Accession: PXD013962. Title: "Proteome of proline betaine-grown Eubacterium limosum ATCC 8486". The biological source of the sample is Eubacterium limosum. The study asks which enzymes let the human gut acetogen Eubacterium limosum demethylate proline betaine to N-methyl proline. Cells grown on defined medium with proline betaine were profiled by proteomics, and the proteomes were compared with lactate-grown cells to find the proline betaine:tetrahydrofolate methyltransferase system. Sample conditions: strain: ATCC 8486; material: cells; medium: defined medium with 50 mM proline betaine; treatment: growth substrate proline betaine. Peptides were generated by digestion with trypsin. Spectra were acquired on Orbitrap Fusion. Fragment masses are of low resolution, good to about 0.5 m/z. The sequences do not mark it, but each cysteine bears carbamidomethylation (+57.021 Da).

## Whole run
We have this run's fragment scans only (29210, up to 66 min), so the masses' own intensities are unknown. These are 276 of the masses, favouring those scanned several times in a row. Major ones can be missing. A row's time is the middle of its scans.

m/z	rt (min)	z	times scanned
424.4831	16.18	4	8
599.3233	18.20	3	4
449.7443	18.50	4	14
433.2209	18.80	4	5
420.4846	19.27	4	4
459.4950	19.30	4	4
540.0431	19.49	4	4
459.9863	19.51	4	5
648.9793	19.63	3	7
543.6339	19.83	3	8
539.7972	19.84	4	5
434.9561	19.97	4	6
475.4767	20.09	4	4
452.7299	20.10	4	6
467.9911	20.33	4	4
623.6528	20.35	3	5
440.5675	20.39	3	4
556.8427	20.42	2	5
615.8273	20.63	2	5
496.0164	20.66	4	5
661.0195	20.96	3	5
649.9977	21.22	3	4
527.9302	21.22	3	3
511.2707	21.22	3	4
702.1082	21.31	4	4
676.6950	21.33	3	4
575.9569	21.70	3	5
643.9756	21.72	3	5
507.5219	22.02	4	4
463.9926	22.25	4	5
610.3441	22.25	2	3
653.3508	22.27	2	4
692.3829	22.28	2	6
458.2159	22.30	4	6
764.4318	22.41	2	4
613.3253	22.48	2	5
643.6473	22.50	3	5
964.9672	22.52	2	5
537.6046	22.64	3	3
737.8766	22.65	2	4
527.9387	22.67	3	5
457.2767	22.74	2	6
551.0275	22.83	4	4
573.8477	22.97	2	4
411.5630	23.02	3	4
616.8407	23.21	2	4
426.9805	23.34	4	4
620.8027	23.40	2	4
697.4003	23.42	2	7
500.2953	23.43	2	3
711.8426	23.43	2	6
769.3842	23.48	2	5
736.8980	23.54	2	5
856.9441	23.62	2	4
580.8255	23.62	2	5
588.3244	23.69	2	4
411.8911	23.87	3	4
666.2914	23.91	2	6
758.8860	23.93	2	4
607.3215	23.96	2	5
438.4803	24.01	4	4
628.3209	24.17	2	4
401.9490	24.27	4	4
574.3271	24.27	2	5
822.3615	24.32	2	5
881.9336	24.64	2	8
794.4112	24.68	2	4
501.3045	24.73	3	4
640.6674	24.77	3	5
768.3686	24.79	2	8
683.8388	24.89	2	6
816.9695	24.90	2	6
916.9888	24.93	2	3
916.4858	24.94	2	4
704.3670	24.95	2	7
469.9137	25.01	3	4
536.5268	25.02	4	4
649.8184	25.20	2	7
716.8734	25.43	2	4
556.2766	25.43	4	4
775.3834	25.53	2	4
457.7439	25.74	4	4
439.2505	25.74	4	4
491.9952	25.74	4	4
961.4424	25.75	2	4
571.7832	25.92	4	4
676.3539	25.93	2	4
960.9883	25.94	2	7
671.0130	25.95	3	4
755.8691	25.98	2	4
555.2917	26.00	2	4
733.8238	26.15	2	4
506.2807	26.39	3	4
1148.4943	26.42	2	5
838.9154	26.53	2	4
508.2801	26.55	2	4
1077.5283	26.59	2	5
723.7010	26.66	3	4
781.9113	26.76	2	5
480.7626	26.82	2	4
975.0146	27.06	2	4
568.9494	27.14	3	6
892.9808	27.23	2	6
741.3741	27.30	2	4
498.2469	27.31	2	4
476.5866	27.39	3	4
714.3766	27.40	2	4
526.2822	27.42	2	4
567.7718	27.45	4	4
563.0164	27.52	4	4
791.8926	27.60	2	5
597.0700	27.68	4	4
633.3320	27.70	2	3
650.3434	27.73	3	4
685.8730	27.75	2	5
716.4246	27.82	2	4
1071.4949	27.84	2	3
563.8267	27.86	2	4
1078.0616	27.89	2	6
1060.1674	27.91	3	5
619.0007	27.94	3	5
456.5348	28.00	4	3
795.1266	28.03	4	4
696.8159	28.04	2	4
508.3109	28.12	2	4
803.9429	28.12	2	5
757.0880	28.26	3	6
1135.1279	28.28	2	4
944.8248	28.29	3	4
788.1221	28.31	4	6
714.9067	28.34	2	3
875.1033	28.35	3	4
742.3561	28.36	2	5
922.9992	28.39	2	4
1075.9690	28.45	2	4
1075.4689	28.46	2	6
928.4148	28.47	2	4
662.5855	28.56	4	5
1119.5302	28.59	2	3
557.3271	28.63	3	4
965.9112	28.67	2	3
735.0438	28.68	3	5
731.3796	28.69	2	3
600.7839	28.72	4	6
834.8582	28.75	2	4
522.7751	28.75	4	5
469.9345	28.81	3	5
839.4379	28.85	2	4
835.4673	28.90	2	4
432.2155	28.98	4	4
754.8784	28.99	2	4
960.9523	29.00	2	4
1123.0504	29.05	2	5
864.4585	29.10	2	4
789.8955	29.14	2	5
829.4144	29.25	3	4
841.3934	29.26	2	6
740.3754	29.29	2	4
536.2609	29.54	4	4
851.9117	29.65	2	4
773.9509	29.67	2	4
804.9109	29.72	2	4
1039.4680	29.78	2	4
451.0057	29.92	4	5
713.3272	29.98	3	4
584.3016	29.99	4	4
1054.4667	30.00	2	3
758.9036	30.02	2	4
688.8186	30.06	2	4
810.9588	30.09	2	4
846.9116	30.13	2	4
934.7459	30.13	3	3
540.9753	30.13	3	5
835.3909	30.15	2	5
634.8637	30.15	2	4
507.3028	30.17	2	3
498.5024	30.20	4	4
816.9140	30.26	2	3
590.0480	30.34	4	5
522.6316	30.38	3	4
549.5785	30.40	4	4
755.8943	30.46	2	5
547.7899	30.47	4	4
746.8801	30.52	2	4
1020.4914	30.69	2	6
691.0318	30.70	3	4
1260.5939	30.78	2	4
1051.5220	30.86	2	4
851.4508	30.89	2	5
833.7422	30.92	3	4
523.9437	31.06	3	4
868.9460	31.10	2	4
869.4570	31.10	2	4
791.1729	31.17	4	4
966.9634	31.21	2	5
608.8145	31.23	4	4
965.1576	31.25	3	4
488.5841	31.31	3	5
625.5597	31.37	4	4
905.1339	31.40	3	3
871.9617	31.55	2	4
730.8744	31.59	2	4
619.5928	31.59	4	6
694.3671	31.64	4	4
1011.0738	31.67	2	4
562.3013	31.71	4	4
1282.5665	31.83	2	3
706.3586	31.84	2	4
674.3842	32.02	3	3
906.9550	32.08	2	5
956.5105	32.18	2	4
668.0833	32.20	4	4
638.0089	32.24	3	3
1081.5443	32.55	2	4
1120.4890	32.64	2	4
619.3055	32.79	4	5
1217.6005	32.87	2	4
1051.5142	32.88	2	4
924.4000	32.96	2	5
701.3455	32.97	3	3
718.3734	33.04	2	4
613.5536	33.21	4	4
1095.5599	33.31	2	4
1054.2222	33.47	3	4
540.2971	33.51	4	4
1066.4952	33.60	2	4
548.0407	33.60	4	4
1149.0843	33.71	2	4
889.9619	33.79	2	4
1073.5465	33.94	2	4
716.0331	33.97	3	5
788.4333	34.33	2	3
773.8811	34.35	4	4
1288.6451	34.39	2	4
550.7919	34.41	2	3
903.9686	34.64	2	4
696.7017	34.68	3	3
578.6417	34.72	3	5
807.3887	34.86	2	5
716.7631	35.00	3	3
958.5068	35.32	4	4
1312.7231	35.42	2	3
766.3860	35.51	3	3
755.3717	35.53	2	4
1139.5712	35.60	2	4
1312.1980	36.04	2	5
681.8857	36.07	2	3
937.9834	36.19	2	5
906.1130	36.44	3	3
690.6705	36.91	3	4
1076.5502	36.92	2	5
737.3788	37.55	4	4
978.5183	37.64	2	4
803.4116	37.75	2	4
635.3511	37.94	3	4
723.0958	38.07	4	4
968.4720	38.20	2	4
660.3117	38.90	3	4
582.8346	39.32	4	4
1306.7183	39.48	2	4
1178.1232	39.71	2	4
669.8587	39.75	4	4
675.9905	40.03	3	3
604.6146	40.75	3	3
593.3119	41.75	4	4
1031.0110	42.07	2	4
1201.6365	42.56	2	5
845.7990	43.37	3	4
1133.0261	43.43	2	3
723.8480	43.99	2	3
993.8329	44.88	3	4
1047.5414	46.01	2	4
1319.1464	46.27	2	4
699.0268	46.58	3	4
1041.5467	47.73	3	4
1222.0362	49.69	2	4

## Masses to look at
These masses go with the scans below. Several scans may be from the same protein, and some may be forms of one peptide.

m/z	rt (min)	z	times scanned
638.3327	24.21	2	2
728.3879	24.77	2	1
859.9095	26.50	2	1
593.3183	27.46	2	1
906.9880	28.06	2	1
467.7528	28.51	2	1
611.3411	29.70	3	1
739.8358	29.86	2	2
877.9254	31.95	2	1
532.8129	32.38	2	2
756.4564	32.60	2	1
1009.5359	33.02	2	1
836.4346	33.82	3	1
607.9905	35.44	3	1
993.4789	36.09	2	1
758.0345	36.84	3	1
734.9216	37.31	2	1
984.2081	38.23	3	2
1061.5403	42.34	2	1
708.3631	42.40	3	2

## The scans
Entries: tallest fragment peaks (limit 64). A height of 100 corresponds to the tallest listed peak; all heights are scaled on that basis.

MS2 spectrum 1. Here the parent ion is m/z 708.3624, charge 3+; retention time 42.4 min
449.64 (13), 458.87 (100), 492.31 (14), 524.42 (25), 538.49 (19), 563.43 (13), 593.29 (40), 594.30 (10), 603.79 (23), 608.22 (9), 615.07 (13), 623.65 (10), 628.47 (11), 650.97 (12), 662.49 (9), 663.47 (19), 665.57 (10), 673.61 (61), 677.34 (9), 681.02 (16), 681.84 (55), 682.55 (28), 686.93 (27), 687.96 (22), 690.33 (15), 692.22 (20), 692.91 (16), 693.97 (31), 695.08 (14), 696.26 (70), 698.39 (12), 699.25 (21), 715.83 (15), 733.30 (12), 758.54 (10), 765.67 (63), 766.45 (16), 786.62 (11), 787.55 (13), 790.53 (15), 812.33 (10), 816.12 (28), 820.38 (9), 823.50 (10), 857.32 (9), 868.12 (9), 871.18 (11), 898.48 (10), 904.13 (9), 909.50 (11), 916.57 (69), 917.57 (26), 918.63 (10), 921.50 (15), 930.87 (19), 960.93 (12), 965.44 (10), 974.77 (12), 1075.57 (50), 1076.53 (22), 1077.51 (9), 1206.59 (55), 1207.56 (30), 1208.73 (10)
Peptide: YVGEELVDGLMPLLTETSR selected as M+1
Posterior probability: 90%
Could also be: nothing close
From: Porphobilinogen deaminase (hemC, A0AAC9QUD9)
What each peak is: y4 492.31, y5 593.29, y8 916.57, y8++ 458.87, y9++ 524.42, b7 790.53, b10 1075.57, b10++ 538.49, b11 1206.59, b11++ 603.79, b14++ 765.67, b15++ 816.12, b18++ 974.77, y8-H2O 898.48, y17++ or b17++ 930.87, y5 isotope 594.30, y8 isotope 917.57, b10 isotope 1076.53, b11 isotope 1207.56

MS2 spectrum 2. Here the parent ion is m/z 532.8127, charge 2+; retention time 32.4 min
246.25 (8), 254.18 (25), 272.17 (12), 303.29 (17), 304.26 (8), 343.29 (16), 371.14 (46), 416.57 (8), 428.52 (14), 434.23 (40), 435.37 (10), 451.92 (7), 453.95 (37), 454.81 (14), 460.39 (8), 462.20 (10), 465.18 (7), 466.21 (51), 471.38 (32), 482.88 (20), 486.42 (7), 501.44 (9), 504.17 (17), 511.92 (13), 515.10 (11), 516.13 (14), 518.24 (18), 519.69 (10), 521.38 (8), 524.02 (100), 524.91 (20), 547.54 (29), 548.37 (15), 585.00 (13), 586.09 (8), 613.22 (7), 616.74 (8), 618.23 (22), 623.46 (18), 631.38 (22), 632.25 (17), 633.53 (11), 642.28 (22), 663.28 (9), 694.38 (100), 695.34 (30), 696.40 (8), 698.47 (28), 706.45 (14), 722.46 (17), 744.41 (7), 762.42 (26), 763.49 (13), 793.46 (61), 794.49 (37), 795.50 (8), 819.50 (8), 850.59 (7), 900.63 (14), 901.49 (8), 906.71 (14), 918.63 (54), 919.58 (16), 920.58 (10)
Peptide: GTIVFLMGVK
Posterior probability: 99%
Could also be: nothing close
From: Porphobilinogen deaminase (hemC, A0AAC9QUD9)
What each peak is: y2 246.25, y3 303.29, y4 434.23, y6 694.38, y7 793.46, y8++ 453.95, b3 272.17, b4 371.14, b5 518.24, b6 631.38, b7 762.42, b8 819.50, b9 918.63, b3-H2O 254.18, b7-H2O 744.41, a4 343.29, prec-H2O++ 524.02, y4 isotope 435.37, y6 isotope 695.34, b7 isotope 763.49, y7 isotope 794.49, b9 isotope 919.58

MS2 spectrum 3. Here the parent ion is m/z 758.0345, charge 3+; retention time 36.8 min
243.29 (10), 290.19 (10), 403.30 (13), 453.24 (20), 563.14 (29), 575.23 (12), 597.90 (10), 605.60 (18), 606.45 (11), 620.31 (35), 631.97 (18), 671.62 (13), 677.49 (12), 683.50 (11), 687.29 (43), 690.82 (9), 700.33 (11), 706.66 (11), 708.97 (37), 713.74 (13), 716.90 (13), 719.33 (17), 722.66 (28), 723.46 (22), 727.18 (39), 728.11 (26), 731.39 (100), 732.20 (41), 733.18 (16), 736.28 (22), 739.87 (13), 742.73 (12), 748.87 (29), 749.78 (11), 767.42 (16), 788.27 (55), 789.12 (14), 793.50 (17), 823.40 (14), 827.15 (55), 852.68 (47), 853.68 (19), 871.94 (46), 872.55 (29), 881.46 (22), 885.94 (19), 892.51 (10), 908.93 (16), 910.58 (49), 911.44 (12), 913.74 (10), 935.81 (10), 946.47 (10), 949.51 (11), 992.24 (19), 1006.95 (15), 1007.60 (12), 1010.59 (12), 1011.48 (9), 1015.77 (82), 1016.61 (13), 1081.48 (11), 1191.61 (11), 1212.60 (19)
Peptide: IEPIPENVDALAENFGCLDR
Posterior probability: 99%
Could also be: nothing close
From: Porphobilinogen deaminase (hemC, A0AAC9QUD9)
What each peak is: y2 290.19, y3 403.30, y4 563.14, y5 620.31, y6 767.42, y7 881.46, y8 1010.59, y9 1081.48, y10++ 597.90, y12++ 690.82, y16++ 910.58, y18++ 1015.77, b2 243.29, b4 453.24, b7 793.50, b8 892.51, b9 1007.60, b11 1191.61, b12++ 631.97, b15++ 827.15, b17++ 935.81, b18++ 992.24, b13-H2O++ 687.29, y8 isotope 1011.48

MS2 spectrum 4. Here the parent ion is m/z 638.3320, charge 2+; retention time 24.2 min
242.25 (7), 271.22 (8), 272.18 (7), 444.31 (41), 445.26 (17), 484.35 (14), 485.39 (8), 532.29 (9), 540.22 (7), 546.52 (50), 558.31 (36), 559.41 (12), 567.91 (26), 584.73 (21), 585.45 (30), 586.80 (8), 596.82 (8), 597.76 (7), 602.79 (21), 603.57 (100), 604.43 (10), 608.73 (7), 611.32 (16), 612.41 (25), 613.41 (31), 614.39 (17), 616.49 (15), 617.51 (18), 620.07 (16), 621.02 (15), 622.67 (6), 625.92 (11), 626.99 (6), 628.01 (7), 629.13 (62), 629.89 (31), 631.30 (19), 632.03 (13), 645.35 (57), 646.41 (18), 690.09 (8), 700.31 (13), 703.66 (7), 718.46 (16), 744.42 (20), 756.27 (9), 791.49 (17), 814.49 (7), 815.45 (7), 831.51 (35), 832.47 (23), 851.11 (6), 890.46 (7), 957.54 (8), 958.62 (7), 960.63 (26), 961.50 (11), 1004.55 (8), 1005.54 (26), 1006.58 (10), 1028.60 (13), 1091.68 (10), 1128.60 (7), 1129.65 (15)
Peptide: ALMESVSNPVTK
Posterior probability: 99%
Could also be: nothing close
From: Porphobilinogen deaminase (hemC, A0AAC9QUD9)
What each peak is: y4 444.31, y5 558.31, y6 645.35, y7 744.42, y8 831.51, y9 960.63, y10 1091.68, y10++ 546.52, y11++ 602.79, b4 445.26, b5 532.29, b6 631.30, b7 718.46, b10 1028.60, b11 1129.65, b6-H2O 613.41, b7-H2O 700.31, prec-H2O++ 629.13, y5 isotope 559.41, b6-H2O isotope 614.39, y6 isotope 646.41, y9 isotope 961.50

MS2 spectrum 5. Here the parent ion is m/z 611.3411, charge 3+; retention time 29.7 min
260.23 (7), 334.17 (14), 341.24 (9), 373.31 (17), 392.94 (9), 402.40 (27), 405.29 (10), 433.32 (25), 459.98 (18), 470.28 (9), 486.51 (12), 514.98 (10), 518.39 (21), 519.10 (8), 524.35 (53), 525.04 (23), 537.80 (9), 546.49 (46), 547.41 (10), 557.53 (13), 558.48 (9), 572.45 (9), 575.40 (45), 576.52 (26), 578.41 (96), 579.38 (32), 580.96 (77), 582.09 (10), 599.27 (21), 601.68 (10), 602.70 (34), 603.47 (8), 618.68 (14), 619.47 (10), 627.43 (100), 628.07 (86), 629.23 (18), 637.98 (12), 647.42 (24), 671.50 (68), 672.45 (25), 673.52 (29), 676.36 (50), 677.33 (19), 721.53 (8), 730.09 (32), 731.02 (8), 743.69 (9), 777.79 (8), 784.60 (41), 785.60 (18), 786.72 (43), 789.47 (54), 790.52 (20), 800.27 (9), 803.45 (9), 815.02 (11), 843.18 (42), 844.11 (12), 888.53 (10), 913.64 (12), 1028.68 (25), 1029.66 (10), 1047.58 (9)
Peptide: AANHALPQDEINALLIK selected as M+1
Posterior probability: 99%
Could also be: nothing close
From: Porphobilinogen deaminase (hemC, A0AAC9QUD9)
What each peak is: y2 260.23, y3 373.31, y4 486.51, y5 557.53, y6 671.50, y7 784.60, y8 913.64, y9 1028.68, y9++ 514.98, y11++ 627.43, b6 578.41, b8 803.45, b8++ 402.40, b9++ 459.98, b10 1047.58, b10++ 524.35, b11++ 580.96, b12++ 637.98, b13++ 673.52, b14++ 730.09, b15++ 786.72, b16++ 843.18, b6 isotope 579.38, y6 isotope 672.45, y7 isotope 785.60, y9 isotope 1029.66

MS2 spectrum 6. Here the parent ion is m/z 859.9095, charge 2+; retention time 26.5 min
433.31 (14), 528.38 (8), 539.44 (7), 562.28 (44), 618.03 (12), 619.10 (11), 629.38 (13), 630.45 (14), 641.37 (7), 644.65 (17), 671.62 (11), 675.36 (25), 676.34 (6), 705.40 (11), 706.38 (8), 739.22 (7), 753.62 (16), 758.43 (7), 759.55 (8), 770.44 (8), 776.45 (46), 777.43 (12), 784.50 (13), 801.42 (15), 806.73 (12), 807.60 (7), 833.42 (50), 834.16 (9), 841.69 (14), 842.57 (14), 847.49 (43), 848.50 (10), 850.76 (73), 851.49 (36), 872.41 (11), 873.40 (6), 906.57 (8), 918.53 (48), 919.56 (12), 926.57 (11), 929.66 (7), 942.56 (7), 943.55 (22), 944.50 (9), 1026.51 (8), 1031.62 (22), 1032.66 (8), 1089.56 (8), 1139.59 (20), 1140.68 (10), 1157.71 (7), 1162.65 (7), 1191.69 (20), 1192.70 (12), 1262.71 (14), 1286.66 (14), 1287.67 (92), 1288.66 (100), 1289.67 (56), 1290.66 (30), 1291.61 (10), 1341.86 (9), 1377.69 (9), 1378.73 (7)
Peptide: VNQDACLAATIENSGR
Posterior probability: 99%
Could also be: nothing close
From: Serine/threonine protein phosphatase (B2M23_10045, A0AAC9W2N3)
What each peak is: y4 433.31, y5 562.28, y6 675.36, y7 776.45, y8 847.49, y9 918.53, y10 1031.62, y11 1191.69, y12 1262.71, y13 1377.69, y14++ 753.62, b5 528.38, b7 801.42, b8 872.41, b9 943.55, b11 1157.71, b12 1286.66, y7-H2O 758.43, y7-NH3 759.55, b7-NH3 784.50, b10-H2O 1026.51, b11-H2O 1139.59, prec-H2O++ 850.76, y6 isotope 676.34, y7 isotope 777.43, y8 isotope 848.50, b8 isotope 873.40, y9 isotope 919.56, b9 isotope 944.50, y10 isotope 1032.66, b11-H2O isotope 1140.68, y11 isotope 1192.70, y13 isotope 1378.73

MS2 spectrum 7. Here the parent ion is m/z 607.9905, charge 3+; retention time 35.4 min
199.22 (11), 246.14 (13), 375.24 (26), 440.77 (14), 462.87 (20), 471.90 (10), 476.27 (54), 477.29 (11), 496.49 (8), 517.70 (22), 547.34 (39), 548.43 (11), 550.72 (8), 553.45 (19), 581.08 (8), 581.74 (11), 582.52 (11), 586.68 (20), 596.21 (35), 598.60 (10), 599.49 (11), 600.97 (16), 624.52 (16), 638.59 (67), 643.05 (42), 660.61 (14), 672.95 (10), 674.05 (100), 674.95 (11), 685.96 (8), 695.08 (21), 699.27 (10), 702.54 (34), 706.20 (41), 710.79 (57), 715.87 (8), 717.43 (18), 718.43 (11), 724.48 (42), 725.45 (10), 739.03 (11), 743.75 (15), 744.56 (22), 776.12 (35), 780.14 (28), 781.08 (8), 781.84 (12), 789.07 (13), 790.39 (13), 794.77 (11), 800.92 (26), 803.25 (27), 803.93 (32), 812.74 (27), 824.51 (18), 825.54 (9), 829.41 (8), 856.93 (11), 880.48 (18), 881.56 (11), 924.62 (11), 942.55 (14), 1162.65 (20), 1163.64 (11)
Peptide: VVEGTLETIYGIATEAR
Posterior probability: 99%
Could also be: nothing close
From: Porphobilinogen deaminase (hemC, A0AAC9QUD9)
What each peak is: y2 246.14, y3 375.24, y4 476.27, y5 547.34, y7 717.43, y8 880.48, y8++ 440.77, y15++ 812.74, b2 199.22, b6 599.49, b8 829.41, b9 942.55, b9++ 471.90, b10++ 553.45, b11 1162.65, b11++ 581.74, b12++ 638.59, b13++ 674.05, b14++ 724.48, b15++ 789.07, b16++ 824.51, y14-H2O++ 739.03, b9-H2O++ 462.87, b15-H2O++ 780.14, y4 isotope 477.29, y5 isotope 548.43, y7 isotope 718.43, y8 isotope 881.56, b11 isotope 1163.64

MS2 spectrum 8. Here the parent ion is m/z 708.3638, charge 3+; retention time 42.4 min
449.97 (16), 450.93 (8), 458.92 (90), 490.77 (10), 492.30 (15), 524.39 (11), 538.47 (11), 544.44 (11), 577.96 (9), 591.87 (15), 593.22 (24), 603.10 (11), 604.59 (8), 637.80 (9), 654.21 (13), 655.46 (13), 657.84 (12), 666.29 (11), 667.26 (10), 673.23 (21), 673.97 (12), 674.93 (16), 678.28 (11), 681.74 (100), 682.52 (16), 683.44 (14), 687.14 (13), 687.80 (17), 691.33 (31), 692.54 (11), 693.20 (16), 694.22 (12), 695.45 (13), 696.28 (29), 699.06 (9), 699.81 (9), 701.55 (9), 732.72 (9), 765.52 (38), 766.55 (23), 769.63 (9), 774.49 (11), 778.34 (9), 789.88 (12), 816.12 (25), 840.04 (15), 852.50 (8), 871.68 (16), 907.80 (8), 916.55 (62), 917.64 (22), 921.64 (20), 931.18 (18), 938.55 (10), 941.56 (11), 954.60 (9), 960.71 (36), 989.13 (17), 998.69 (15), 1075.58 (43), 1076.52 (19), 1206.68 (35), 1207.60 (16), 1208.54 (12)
Peptide: YVGEELVDGLMPLLTETSR selected as M+1
Posterior probability: 90%
Could also be: nothing close
From: Porphobilinogen deaminase (hemC, A0AAC9QUD9)
What each peak is: y4 492.30, y5 593.22, y8 916.55, y8++ 458.92, y9++ 524.39, b6 691.33, b10 1075.58, b10++ 538.47, b11 1206.68, b14++ 765.52, b15++ 816.12, b17++ 931.18, y8 isotope 917.64, b10 isotope 1076.52, b11 isotope 1207.60

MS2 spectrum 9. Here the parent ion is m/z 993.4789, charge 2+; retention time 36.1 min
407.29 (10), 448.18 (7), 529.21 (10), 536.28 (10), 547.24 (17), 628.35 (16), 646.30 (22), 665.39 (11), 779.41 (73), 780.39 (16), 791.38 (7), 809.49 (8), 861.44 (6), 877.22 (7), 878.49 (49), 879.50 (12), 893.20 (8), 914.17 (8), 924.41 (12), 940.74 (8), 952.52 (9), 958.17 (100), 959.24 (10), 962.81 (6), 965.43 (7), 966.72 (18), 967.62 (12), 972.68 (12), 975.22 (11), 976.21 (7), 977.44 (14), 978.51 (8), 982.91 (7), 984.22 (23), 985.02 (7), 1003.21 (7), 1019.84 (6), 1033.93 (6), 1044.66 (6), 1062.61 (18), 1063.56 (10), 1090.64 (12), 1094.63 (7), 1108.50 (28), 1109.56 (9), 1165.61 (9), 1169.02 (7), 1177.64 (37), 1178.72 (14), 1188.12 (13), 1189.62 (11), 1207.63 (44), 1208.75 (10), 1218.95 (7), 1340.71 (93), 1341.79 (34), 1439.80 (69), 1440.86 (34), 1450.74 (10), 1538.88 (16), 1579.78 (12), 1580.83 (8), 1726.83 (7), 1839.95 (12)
Peptide: TCDAVVYDALVNEEFLK
Posterior probability: 99%
Could also be: nothing close
From: Porphobilinogen deaminase (hemC, A0AAC9QUD9)
What each peak is: y3 407.29, y4 536.28, y5 665.39, y6 779.41, y7 878.49, y9 1062.61, y10 1177.64, y11 1340.71, y12 1439.80, y13 1538.88, b4 448.18, b5 547.24, b6 646.30, b7 809.49, b8 924.41, b10 1108.50, b11 1207.63, b13 1450.74, b14 1579.78, b15 1726.83, b16 1839.95, y7-NH3 861.44, y9-H2O 1044.66, b5-H2O 529.21, b6-H2O 628.35, b7-H2O 791.38, b9-H2O 977.44, b11-H2O 1189.62, y6 isotope 780.39, y7 isotope 879.50, b9-H2O isotope 978.51, y9 isotope 1063.56, b10 isotope 1109.56, y10 isotope 1178.72, b11 isotope 1208.75, y11 isotope 1341.79, y12 isotope 1440.86, b14 isotope 1580.83

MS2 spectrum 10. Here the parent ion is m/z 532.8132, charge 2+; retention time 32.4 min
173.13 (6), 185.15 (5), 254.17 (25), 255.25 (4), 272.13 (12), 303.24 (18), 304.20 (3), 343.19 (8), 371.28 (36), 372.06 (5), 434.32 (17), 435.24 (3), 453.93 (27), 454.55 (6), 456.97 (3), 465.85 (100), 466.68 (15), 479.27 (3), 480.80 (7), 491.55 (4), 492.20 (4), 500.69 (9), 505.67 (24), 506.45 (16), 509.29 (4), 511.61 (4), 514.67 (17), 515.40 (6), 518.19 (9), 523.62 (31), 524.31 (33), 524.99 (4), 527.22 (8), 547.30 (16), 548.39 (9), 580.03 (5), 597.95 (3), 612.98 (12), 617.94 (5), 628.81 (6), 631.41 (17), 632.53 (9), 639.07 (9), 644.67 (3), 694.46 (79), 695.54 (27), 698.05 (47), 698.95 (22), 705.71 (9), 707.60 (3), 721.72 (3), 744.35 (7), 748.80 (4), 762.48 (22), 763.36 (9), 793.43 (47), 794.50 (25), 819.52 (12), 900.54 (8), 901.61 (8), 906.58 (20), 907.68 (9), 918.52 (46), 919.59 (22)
The same precursor as scan 2 and at about the same time. Shared peaks include scan 2's b7, b8, b9, y3, y4, y6, y7 and y8++.
Peptide: GTIVFLMGVK
Posterior probability: 99%
Could also be: nothing close
From: Porphobilinogen deaminase (hemC, A0AAC9QUD9)
What each peak is: y3 303.24, y4 434.32, y5 547.30, y6 694.46, y7 793.43, y8 906.58, y8++ 453.93, b3 272.13, b4 371.28, b5 518.19, b6 631.41, b7 762.48, b8 819.52, b9 918.52, b3-H2O 254.17, b7-H2O 744.35, b9-H2O 900.54, a4 343.19, prec-H2O++ 524.31, y4 isotope 435.24, b6 isotope 632.53, y6 isotope 695.54, b7 isotope 763.36, y7 isotope 794.50, y8 isotope 907.68, b9 isotope 919.59

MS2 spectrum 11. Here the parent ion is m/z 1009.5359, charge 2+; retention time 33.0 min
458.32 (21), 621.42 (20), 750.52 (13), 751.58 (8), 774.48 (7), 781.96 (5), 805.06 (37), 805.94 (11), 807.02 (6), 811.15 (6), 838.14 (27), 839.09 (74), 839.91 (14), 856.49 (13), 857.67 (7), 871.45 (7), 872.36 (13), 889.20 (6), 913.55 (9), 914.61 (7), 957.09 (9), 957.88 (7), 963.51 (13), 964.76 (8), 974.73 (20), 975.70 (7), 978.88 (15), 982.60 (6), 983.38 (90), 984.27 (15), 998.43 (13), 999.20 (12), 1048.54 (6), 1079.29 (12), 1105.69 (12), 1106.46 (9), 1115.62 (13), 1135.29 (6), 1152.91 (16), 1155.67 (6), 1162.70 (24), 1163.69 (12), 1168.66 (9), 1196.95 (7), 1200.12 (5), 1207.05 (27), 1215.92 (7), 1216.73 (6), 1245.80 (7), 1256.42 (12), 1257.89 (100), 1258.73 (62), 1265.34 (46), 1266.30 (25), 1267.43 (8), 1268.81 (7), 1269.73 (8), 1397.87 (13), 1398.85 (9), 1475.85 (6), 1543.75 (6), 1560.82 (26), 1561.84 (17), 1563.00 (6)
Peptide: MVAQIAELGGNAIEYPTIK
Posterior probability: 90%
Could also be: nothing close
From: Porphobilinogen deaminase (hemC, A0AAC9QUD9)
What each peak is: y4 458.32, y5 621.42, y6 750.52, y9 1048.54, y10 1105.69, y11 1162.70, y14 1475.85, b8 856.49, b9 913.55, b12 1155.67, b13 1268.81, b14 1397.87, b15 1560.82, b15-NH3 1543.75, y6 isotope 751.58, b8 isotope 857.67, y11 isotope 1163.69, b14 isotope 1398.85, b15 isotope 1561.84

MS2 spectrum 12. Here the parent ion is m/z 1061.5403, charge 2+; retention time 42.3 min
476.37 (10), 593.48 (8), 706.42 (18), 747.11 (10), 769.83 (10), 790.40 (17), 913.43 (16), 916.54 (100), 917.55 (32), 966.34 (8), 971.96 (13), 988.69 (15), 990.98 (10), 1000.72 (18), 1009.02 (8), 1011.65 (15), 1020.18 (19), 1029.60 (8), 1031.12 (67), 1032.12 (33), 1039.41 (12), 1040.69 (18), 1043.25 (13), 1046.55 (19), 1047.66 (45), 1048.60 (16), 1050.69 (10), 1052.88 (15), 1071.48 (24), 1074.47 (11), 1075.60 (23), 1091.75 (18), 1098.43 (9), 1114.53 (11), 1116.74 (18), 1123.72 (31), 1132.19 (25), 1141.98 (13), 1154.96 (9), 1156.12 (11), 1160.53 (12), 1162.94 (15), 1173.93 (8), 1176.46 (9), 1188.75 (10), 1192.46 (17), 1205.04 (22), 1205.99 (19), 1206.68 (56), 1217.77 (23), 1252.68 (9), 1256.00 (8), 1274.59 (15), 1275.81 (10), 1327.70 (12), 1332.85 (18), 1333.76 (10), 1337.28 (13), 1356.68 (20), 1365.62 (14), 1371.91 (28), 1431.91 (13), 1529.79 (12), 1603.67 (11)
Peptide: YVGEELVDGLMPLLTETSR
Posterior probability: 90%
Could also be: nothing close
From: Porphobilinogen deaminase (hemC, A0AAC9QUD9)
What each peak is: y5 593.48, y6 706.42, y8 916.54, y9 1047.66, y11 1217.77, y12 1332.85, y13 1431.91, b7 790.40, b10 1075.60, b11 1206.68, b14 1529.79, y9-H2O 1029.60, prec-H2O++ 1052.88, y8 isotope 917.55, y9 isotope 1048.60, y12 isotope 1333.76

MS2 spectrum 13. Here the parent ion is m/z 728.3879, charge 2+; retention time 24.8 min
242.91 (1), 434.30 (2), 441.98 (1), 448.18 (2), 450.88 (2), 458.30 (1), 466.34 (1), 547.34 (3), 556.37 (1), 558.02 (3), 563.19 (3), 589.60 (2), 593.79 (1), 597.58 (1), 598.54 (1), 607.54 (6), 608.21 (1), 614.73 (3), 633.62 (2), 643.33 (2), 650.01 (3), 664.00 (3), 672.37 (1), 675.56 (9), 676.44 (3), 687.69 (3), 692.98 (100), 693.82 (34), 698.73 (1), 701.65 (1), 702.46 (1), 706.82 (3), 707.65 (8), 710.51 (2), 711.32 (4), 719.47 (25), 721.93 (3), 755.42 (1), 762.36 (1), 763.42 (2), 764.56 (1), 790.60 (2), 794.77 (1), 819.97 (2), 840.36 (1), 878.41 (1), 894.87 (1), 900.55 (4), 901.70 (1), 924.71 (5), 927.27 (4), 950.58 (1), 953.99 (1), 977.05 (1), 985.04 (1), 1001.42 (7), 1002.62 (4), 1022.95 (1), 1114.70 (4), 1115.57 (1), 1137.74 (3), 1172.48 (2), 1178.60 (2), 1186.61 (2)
Peptide: EIVLTHSLEDATK
Posterior probability: 99%
Could also be: nothing close
From: Serine/threonine protein phosphatase (B2M23_10045, A0AAC9W2N3)
What each peak is: y5 563.19, y7 763.42, y8 900.55, y9 1001.42, y10 1114.70, y10++ 558.02, y11++ 607.54, y12++ 664.00, b10 1137.74, b6-H2O 675.56, prec-H2O++ 719.47, y7 isotope 764.56, y8 isotope 901.70, y10 isotope 1115.57

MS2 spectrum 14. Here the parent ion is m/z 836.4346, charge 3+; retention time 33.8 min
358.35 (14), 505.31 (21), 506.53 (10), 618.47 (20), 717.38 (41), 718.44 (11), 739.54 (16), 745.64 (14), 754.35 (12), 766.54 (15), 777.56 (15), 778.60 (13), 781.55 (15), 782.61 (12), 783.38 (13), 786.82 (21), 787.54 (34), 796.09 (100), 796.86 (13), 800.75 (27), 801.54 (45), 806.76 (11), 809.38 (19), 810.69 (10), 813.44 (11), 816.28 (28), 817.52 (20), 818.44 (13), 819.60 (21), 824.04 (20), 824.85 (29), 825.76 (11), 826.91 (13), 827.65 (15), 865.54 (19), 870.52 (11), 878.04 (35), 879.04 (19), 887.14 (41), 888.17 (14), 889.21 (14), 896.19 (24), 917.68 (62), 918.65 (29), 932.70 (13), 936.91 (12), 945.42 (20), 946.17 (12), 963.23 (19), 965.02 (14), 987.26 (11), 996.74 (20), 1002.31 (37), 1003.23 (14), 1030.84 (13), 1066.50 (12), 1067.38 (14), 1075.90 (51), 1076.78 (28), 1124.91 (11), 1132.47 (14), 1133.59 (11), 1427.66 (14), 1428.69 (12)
Peptide: ELINLANHN(+0.98)GGNDNITVVLFNPK
Posterior probability: 60%
Could also be: ELINLANHNGGN(+0.98)DNITVVLFNPK (prob. 20%); ELINLANHNGGNDN(+0.98)ITVVLFNPK (prob. 10%)
From: Serine/threonine protein phosphatase (B2M23_10045, A0AAC9W2N3)
What each peak is (top candidate): y3 358.35, y4 505.31, y5 618.47, y6 717.38, y8 917.68, y9 1030.84, y15++ 801.54, y16++ 870.52, y18++ 963.23, b14++ 739.54, b15++ 796.09, b17++ 896.19, b18++ 945.42, b19++ 1002.31, b20++ 1075.90, b17-H2O++ 887.14, y6 isotope 718.44, y8 isotope 918.65

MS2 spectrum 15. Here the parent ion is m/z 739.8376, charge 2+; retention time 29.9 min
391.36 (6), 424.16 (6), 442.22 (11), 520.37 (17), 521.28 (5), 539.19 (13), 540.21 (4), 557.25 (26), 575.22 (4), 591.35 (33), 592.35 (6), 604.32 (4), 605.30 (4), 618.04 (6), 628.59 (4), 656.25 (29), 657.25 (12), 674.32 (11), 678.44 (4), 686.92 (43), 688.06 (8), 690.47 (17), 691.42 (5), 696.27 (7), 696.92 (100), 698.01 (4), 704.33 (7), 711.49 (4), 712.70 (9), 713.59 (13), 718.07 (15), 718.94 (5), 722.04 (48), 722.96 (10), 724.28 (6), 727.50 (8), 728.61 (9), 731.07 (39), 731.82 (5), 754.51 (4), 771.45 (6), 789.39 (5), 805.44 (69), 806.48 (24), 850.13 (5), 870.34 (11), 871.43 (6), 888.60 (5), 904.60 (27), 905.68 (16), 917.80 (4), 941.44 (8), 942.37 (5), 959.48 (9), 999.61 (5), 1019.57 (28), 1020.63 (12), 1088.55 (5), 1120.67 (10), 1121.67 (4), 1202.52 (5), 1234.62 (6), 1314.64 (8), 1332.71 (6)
Peptide: EDNTDVDVAEMLK
Posterior probability: 99%
Could also be: nothing close
From: Porphobilinogen deaminase (hemC, A0AAC9QUD9)
What each peak is: y3 391.36, y4 520.37, y5 591.35, y6 690.47, y7 805.44, y8 904.60, y9 1019.57, y10 1120.67, y11 1234.62, y11++ 618.04, b5 575.22, b6 674.32, b7 789.39, b9 959.48, b10 1088.55, b4-H2O 442.22, b5-H2O 557.25, b6-H2O 656.25, b7-H2O 771.45, b8-H2O 870.34, b9-H2O 941.44, b11-NH3 1202.52, b12-H2O 1314.64, prec-H2O++ 731.07, y4 isotope 521.28, y5 isotope 592.35, b6-H2O isotope 657.25, y6 isotope 691.42, y7 isotope 806.48, y8 isotope 905.68, y9 isotope 1020.63, y10 isotope 1121.67

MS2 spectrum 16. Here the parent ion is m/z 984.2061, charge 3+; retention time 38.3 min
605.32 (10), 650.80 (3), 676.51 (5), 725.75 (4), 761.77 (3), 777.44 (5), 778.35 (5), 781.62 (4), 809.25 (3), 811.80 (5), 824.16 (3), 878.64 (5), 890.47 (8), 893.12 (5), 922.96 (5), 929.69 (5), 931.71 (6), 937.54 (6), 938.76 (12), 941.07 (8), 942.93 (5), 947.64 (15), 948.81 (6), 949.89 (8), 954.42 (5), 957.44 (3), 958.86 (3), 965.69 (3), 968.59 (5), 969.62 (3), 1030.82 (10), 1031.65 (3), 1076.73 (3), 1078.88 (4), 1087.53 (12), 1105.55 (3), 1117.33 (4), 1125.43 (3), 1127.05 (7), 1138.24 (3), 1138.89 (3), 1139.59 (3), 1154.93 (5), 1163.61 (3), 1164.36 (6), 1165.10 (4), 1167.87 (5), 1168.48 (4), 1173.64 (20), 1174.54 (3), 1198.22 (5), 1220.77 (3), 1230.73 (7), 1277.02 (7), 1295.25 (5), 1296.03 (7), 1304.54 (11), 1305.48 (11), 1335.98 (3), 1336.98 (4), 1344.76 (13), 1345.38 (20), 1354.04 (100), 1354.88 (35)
Peptide: ALGN(+0.98)IHVTAIGSATAALLAEQGITADFVPK
Posterior probability: 40%
Could also be: ALGNIHVTAIGSATAALLAEQGITADFVPK selected as M+1 (prob. 35%); ALGNIHVTAIGSATAALLAEQ(+0.98)GITADFVPK (prob. 10%)
From: Porphobilinogen deaminase (hemC, A0AAC9QUD9), if the peptide is right
What each peak is (top candidate): y5 605.32, y6 676.51, y7 777.44, y8 890.47, y9 947.64, b20++ 938.76, b23++ 1087.53, b25++ 1173.64, b27++ 1304.54, b28++ 1354.04, b28-H2O++ 1345.38, b22++ or b11-H2O 1030.82, y9 isotope 948.81

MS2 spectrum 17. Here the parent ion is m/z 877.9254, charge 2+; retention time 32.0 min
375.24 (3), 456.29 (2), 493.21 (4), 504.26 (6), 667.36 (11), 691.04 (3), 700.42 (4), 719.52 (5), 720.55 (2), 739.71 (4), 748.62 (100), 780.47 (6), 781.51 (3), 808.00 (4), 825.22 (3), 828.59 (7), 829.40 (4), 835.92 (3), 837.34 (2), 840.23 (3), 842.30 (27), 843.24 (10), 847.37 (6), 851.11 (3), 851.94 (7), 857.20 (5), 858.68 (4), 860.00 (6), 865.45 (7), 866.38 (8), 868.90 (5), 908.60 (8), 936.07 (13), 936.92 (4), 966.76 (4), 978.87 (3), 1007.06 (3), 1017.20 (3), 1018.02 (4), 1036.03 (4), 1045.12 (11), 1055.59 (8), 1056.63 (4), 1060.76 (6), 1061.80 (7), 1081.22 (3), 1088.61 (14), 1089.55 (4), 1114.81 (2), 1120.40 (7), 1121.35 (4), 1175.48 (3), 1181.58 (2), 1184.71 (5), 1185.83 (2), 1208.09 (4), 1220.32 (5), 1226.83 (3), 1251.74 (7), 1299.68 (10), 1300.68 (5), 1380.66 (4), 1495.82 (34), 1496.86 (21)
Peptide: VCPVDEFQIYETVR
Posterior probability: 99%
Could also be: nothing close
From: Porphobilinogen deaminase (hemC, A0AAC9QUD9)
What each peak is: y3 375.24, y4 504.26, y5 667.36, y6 780.47, y7 908.60, y8 1055.59, y9 1184.71, y10 1299.68, y12 1495.82, y12++ 748.62, y13++ 828.59, b4 456.29, b6 700.42, b7 847.37, b9 1088.61, b10 1251.74, b11 1380.66, y6 isotope 781.51, y8 isotope 1056.63, b9 isotope 1089.55, y9 isotope 1185.83, y10 isotope 1300.68, y12 isotope 1496.86

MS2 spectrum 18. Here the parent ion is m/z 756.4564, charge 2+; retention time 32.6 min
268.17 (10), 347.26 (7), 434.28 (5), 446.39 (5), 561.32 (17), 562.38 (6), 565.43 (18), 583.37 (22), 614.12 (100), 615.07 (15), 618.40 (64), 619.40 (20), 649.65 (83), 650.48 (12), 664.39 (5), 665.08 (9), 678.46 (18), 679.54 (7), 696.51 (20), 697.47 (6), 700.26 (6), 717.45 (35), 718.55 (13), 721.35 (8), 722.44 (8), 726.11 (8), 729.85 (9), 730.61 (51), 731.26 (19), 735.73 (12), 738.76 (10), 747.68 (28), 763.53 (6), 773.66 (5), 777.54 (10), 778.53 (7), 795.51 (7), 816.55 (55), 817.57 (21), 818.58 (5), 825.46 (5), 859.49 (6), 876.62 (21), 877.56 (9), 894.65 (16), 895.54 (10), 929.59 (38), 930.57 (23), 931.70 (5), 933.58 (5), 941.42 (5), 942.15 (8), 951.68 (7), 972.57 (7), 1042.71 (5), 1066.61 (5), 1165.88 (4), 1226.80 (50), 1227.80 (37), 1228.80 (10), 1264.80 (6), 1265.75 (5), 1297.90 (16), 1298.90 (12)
Peptide: ITAPSLIVVGDVVTK
Posterior probability: 99%
Could also be: nothing close
From: Porphobilinogen deaminase (hemC, A0AAC9QUD9)
What each peak is: y3 347.26, y4 446.39, y5 561.32, y6 618.40, y7 717.45, y8 816.55, y9 929.59, y10 1042.71, y12 1226.80, y12++ 614.12, y13 1297.90, y13++ 649.65, b6 583.37, b7 696.51, b8 795.51, b9 894.65, b10 951.68, b11 1066.61, b12 1165.88, b13 1264.80, b3-H2O 268.17, b6-H2O 565.43, b7-H2O 678.46, b8-H2O 777.54, b9-H2O 876.62, b10-H2O 933.58, prec-H2O++ 747.68, y5 isotope 562.38, y6 isotope 619.40, b7-H2O isotope 679.54, b7 isotope 697.47, y7 isotope 718.55, y8 isotope 817.57, b9-H2O isotope 877.56, b9 isotope 895.54, y9 isotope 930.57, y12 isotope 1227.80, b13 isotope 1265.75, y13 isotope 1298.90

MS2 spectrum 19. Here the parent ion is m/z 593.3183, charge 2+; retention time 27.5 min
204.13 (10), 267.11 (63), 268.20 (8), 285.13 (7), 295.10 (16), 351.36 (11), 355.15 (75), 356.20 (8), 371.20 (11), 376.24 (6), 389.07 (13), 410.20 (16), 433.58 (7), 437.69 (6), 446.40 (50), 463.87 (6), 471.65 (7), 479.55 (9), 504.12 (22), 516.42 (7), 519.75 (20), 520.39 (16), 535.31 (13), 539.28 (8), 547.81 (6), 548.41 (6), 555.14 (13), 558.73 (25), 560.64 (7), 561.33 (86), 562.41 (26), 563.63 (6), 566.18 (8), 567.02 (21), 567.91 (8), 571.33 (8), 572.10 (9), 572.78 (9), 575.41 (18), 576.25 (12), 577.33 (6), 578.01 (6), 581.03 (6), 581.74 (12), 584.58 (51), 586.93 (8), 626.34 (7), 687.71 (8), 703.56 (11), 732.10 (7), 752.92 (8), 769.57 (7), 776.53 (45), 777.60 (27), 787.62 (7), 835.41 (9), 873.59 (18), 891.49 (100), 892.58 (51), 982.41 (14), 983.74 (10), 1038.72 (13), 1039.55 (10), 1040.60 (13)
Peptide: FFDSKPLFGK
Posterior probability: 99%
Could also be: nothing close
From: Porphobilinogen deaminase (hemC, A0AAC9QUD9)
What each peak is: y2 204.13, y5 561.33, y7 776.53, y8 891.49, y8++ 446.40, y9++ 519.75, b2 295.10, b3 410.20, b7 835.41, b8 982.41, a2 267.11, prec-H2O++ 584.58, y5 isotope 562.41, y7 isotope 777.60, y8 isotope 892.58

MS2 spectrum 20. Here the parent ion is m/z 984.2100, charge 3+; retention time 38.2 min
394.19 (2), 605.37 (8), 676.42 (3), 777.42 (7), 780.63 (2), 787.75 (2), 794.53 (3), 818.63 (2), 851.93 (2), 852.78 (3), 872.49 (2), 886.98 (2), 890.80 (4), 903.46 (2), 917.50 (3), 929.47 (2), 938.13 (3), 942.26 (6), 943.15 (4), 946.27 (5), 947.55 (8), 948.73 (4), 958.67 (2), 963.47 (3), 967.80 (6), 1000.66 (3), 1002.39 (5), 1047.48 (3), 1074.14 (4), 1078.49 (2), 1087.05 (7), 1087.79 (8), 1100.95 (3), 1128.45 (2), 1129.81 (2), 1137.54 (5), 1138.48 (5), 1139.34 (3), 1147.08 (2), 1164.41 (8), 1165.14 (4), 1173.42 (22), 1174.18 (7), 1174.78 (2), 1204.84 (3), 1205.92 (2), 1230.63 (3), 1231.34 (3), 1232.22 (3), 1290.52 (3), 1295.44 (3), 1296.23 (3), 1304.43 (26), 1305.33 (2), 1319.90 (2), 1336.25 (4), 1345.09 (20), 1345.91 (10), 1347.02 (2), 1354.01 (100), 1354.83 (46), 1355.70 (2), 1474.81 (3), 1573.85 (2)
Peptide: ALGNIHVTAIGSATAALLAEQGITADFVPK selected as M+1
Posterior probability: 90%
Could also be: nothing close
From: Porphobilinogen deaminase (hemC, A0AAC9QUD9)
What each peak is: y5 605.37, y6 676.42, y7 777.42, y9 947.55, y11 1204.84, b11 1047.48, b20++ 938.13, b23++ 1087.05, b25++ 1173.42, b26++ 1230.63, b27++ 1304.43, b28++ 1354.01, b25-H2O++ or y24-NH3++ 1164.41, y9 isotope 948.73, y11 isotope 1205.92

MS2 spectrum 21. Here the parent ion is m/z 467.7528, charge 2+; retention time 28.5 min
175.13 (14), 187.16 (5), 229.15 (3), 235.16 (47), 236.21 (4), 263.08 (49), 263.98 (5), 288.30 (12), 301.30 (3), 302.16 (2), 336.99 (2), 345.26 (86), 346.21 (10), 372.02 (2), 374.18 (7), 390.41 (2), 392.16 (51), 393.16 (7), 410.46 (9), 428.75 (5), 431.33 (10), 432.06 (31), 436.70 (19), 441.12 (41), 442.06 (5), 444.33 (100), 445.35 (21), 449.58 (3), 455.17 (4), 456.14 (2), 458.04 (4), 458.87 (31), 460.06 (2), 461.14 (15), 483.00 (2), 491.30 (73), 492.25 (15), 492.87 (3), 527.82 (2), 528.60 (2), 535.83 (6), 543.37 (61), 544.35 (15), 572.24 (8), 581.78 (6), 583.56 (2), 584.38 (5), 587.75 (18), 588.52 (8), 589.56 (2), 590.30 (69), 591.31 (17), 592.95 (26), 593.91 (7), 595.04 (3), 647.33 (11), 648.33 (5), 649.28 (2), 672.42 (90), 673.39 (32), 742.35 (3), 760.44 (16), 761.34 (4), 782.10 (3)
Peptide: DFEVVGIR
Posterior probability: 99%
Could also be: nothing close
From: Porphobilinogen deaminase (hemC, A0AAC9QUD9)
What each peak is: y1 175.13, y2 288.30, y3 345.26, y4 444.33, y5 543.37, y6 672.42, y7++ 410.46, b2 263.08, b3 392.16, b4 491.30, b5 590.30, b6 647.33, b7 760.44, b3-H2O 374.18, b5-H2O 572.24, b7-H2O 742.35, a2 235.16, prec-H2O++ 458.87, b3 isotope 393.16, y4 isotope 445.35, b4 isotope 492.25, y5 isotope 544.35, b5 isotope 591.31, b6 isotope 648.33, y6 isotope 673.39, b7 isotope 761.34

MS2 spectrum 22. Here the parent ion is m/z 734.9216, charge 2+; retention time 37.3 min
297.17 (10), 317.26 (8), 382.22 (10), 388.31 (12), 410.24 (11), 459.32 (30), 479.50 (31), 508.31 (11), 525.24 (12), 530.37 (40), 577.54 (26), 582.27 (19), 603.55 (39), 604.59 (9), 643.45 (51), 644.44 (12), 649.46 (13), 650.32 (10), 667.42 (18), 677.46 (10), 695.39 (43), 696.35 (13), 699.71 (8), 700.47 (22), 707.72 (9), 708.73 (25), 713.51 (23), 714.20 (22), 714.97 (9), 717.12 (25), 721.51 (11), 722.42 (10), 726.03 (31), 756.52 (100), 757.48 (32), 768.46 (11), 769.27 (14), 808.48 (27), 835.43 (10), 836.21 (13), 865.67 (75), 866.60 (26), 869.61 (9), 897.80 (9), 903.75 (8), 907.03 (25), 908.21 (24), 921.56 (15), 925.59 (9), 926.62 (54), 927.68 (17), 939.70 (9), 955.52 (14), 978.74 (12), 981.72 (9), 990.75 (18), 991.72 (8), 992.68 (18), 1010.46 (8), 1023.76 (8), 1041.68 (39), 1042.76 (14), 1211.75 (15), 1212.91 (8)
Peptide: EQGLDGIILAAAGLK
Posterior probability: 99%
Could also be: nothing close
From: Porphobilinogen deaminase (hemC, A0AAC9QUD9)
What each peak is: y3 317.26, y4 388.31, y5 459.32, y6 530.37, y7 643.45, y8 756.52, y9 869.61, y10 926.62, y11 1041.68, y13 1211.75, b7 713.51, b10 1010.46, y11-H2O 1023.76, b3-H2O 297.17, b4-H2O 410.24, b5-H2O 525.24, b6-H2O 582.27, b7-H2O 695.39, b8-H2O 808.48, b9-H2O 921.56, prec-H2O++ 726.03, y7 isotope 644.44, y8 isotope 757.48, y10 isotope 927.68, y11 isotope 1042.76, y13 isotope 1212.91

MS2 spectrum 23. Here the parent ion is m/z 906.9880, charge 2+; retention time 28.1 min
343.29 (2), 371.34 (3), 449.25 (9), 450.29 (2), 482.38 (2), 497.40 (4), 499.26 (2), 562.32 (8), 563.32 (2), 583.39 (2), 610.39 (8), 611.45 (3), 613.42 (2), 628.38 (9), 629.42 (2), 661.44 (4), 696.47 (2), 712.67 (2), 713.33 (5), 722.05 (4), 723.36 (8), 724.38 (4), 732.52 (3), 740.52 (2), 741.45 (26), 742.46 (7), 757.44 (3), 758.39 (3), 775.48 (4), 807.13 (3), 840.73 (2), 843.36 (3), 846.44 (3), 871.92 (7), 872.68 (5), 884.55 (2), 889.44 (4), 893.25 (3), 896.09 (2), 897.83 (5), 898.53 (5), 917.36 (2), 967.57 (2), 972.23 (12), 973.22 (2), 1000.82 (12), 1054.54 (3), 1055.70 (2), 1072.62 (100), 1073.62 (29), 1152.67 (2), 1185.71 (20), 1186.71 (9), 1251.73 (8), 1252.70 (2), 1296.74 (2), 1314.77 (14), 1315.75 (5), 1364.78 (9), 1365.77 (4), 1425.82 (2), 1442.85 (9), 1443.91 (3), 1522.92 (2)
Peptide: ISAVQELPENAVIGTGSK
Posterior probability: 99%
Could also be: nothing close
From: Porphobilinogen deaminase (hemC, A0AAC9QUD9)
What each peak is: y5 449.25, y6 562.32, y7 661.44, y8 732.52, y9 846.44, y11 1072.62, y12 1185.71, y13 1314.77, y14 1442.85, y14++ 722.05, y16++ 807.13, b4 371.34, b5 499.26, b6 628.38, b7 741.45, b9 967.57, b11 1152.67, b12 1251.73, b13 1364.78, b15 1522.92, y11-H2O 1054.54, y13-H2O 1296.74, y14-NH3 1425.82, b5-NH3 482.38, b6-H2O 610.39, b7-H2O 723.36, a4 343.29, y5 isotope 450.29, y6 isotope 563.32, b6 isotope 629.42, b7 isotope 742.46, y11-H2O isotope 1055.70, y11 isotope 1073.62, y12 isotope 1186.71, b12 isotope 1252.70, y13 isotope 1315.75, b13 isotope 1365.77, y14 isotope 1443.91

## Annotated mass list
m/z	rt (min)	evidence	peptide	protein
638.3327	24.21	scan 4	ALMESVSNPVTK	hemC
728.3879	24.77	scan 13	EIVLTHSLEDATK	Serine/threonine protein phosphatase (A0AAC9W2N3)
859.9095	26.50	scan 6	VNQDACLAATIENSGR	Serine/threonine protein phosphatase (A0AAC9W2N3)
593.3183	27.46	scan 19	FFDSKPLFGK	hemC
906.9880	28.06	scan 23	ISAVQELPENAVIGTGSK	hemC
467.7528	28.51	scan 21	DFEVVGIR	hemC
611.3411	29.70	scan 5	AANHALPQDEINALLIK selected as M+1	hemC
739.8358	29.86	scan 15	EDNTDVDVAEMLK	hemC
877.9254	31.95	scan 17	VCPVDEFQIYETVR	hemC
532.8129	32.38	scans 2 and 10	GTIVFLMGVK	hemC
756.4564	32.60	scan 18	ITAPSLIVVGDVVTK	hemC
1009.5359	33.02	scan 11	MVAQIAELGGNAIEYPTIK	hemC
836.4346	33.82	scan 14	ELINLANHN(+0.98)GGNDNITVVLFNPK (site uncertain)	Serine/threonine protein phosphatase (A0AAC9W2N3)
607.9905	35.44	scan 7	VVEGTLETIYGIATEAR	hemC
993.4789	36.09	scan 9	TCDAVVYDALVNEEFLK	hemC
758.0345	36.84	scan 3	IEPIPENVDALAENFGCLDR	hemC
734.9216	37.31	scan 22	EQGLDGIILAAAGLK	hemC
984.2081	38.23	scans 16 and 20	ALGNIHVTAIGSATAALLAEQGITADFVPK selected as M+1	hemC
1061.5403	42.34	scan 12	YVGEELVDGLMPLLTETSR	hemC
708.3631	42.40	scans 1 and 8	YVGEELVDGLMPLLTETSR selected as M+1	hemC

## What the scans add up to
- Scans 1, 2, 3, 4, 5, 7, 8, 9, 10, 11, 12, 15, 17, 18, 19, 20, 21, 22 and 23: 16 peptides of Porphobilinogen deaminase (hemC, A0AAC9QUD9). These scans cover residues 111-128, 140-147, 159-173, 215-226, 331-347, 362-378, 467-476, 509-540, 546-555, 569-607, 635-664, 666-684 and 704-730 of its 804 residues. Scan 16 may belong here too.
- Scans 6, 13 and 14: 3 peptides of Serine/threonine protein phosphatase (B2M23_10045, A0AAC9W2N3). These scans cover residues 15-30 and 206-241 of its 248 residues.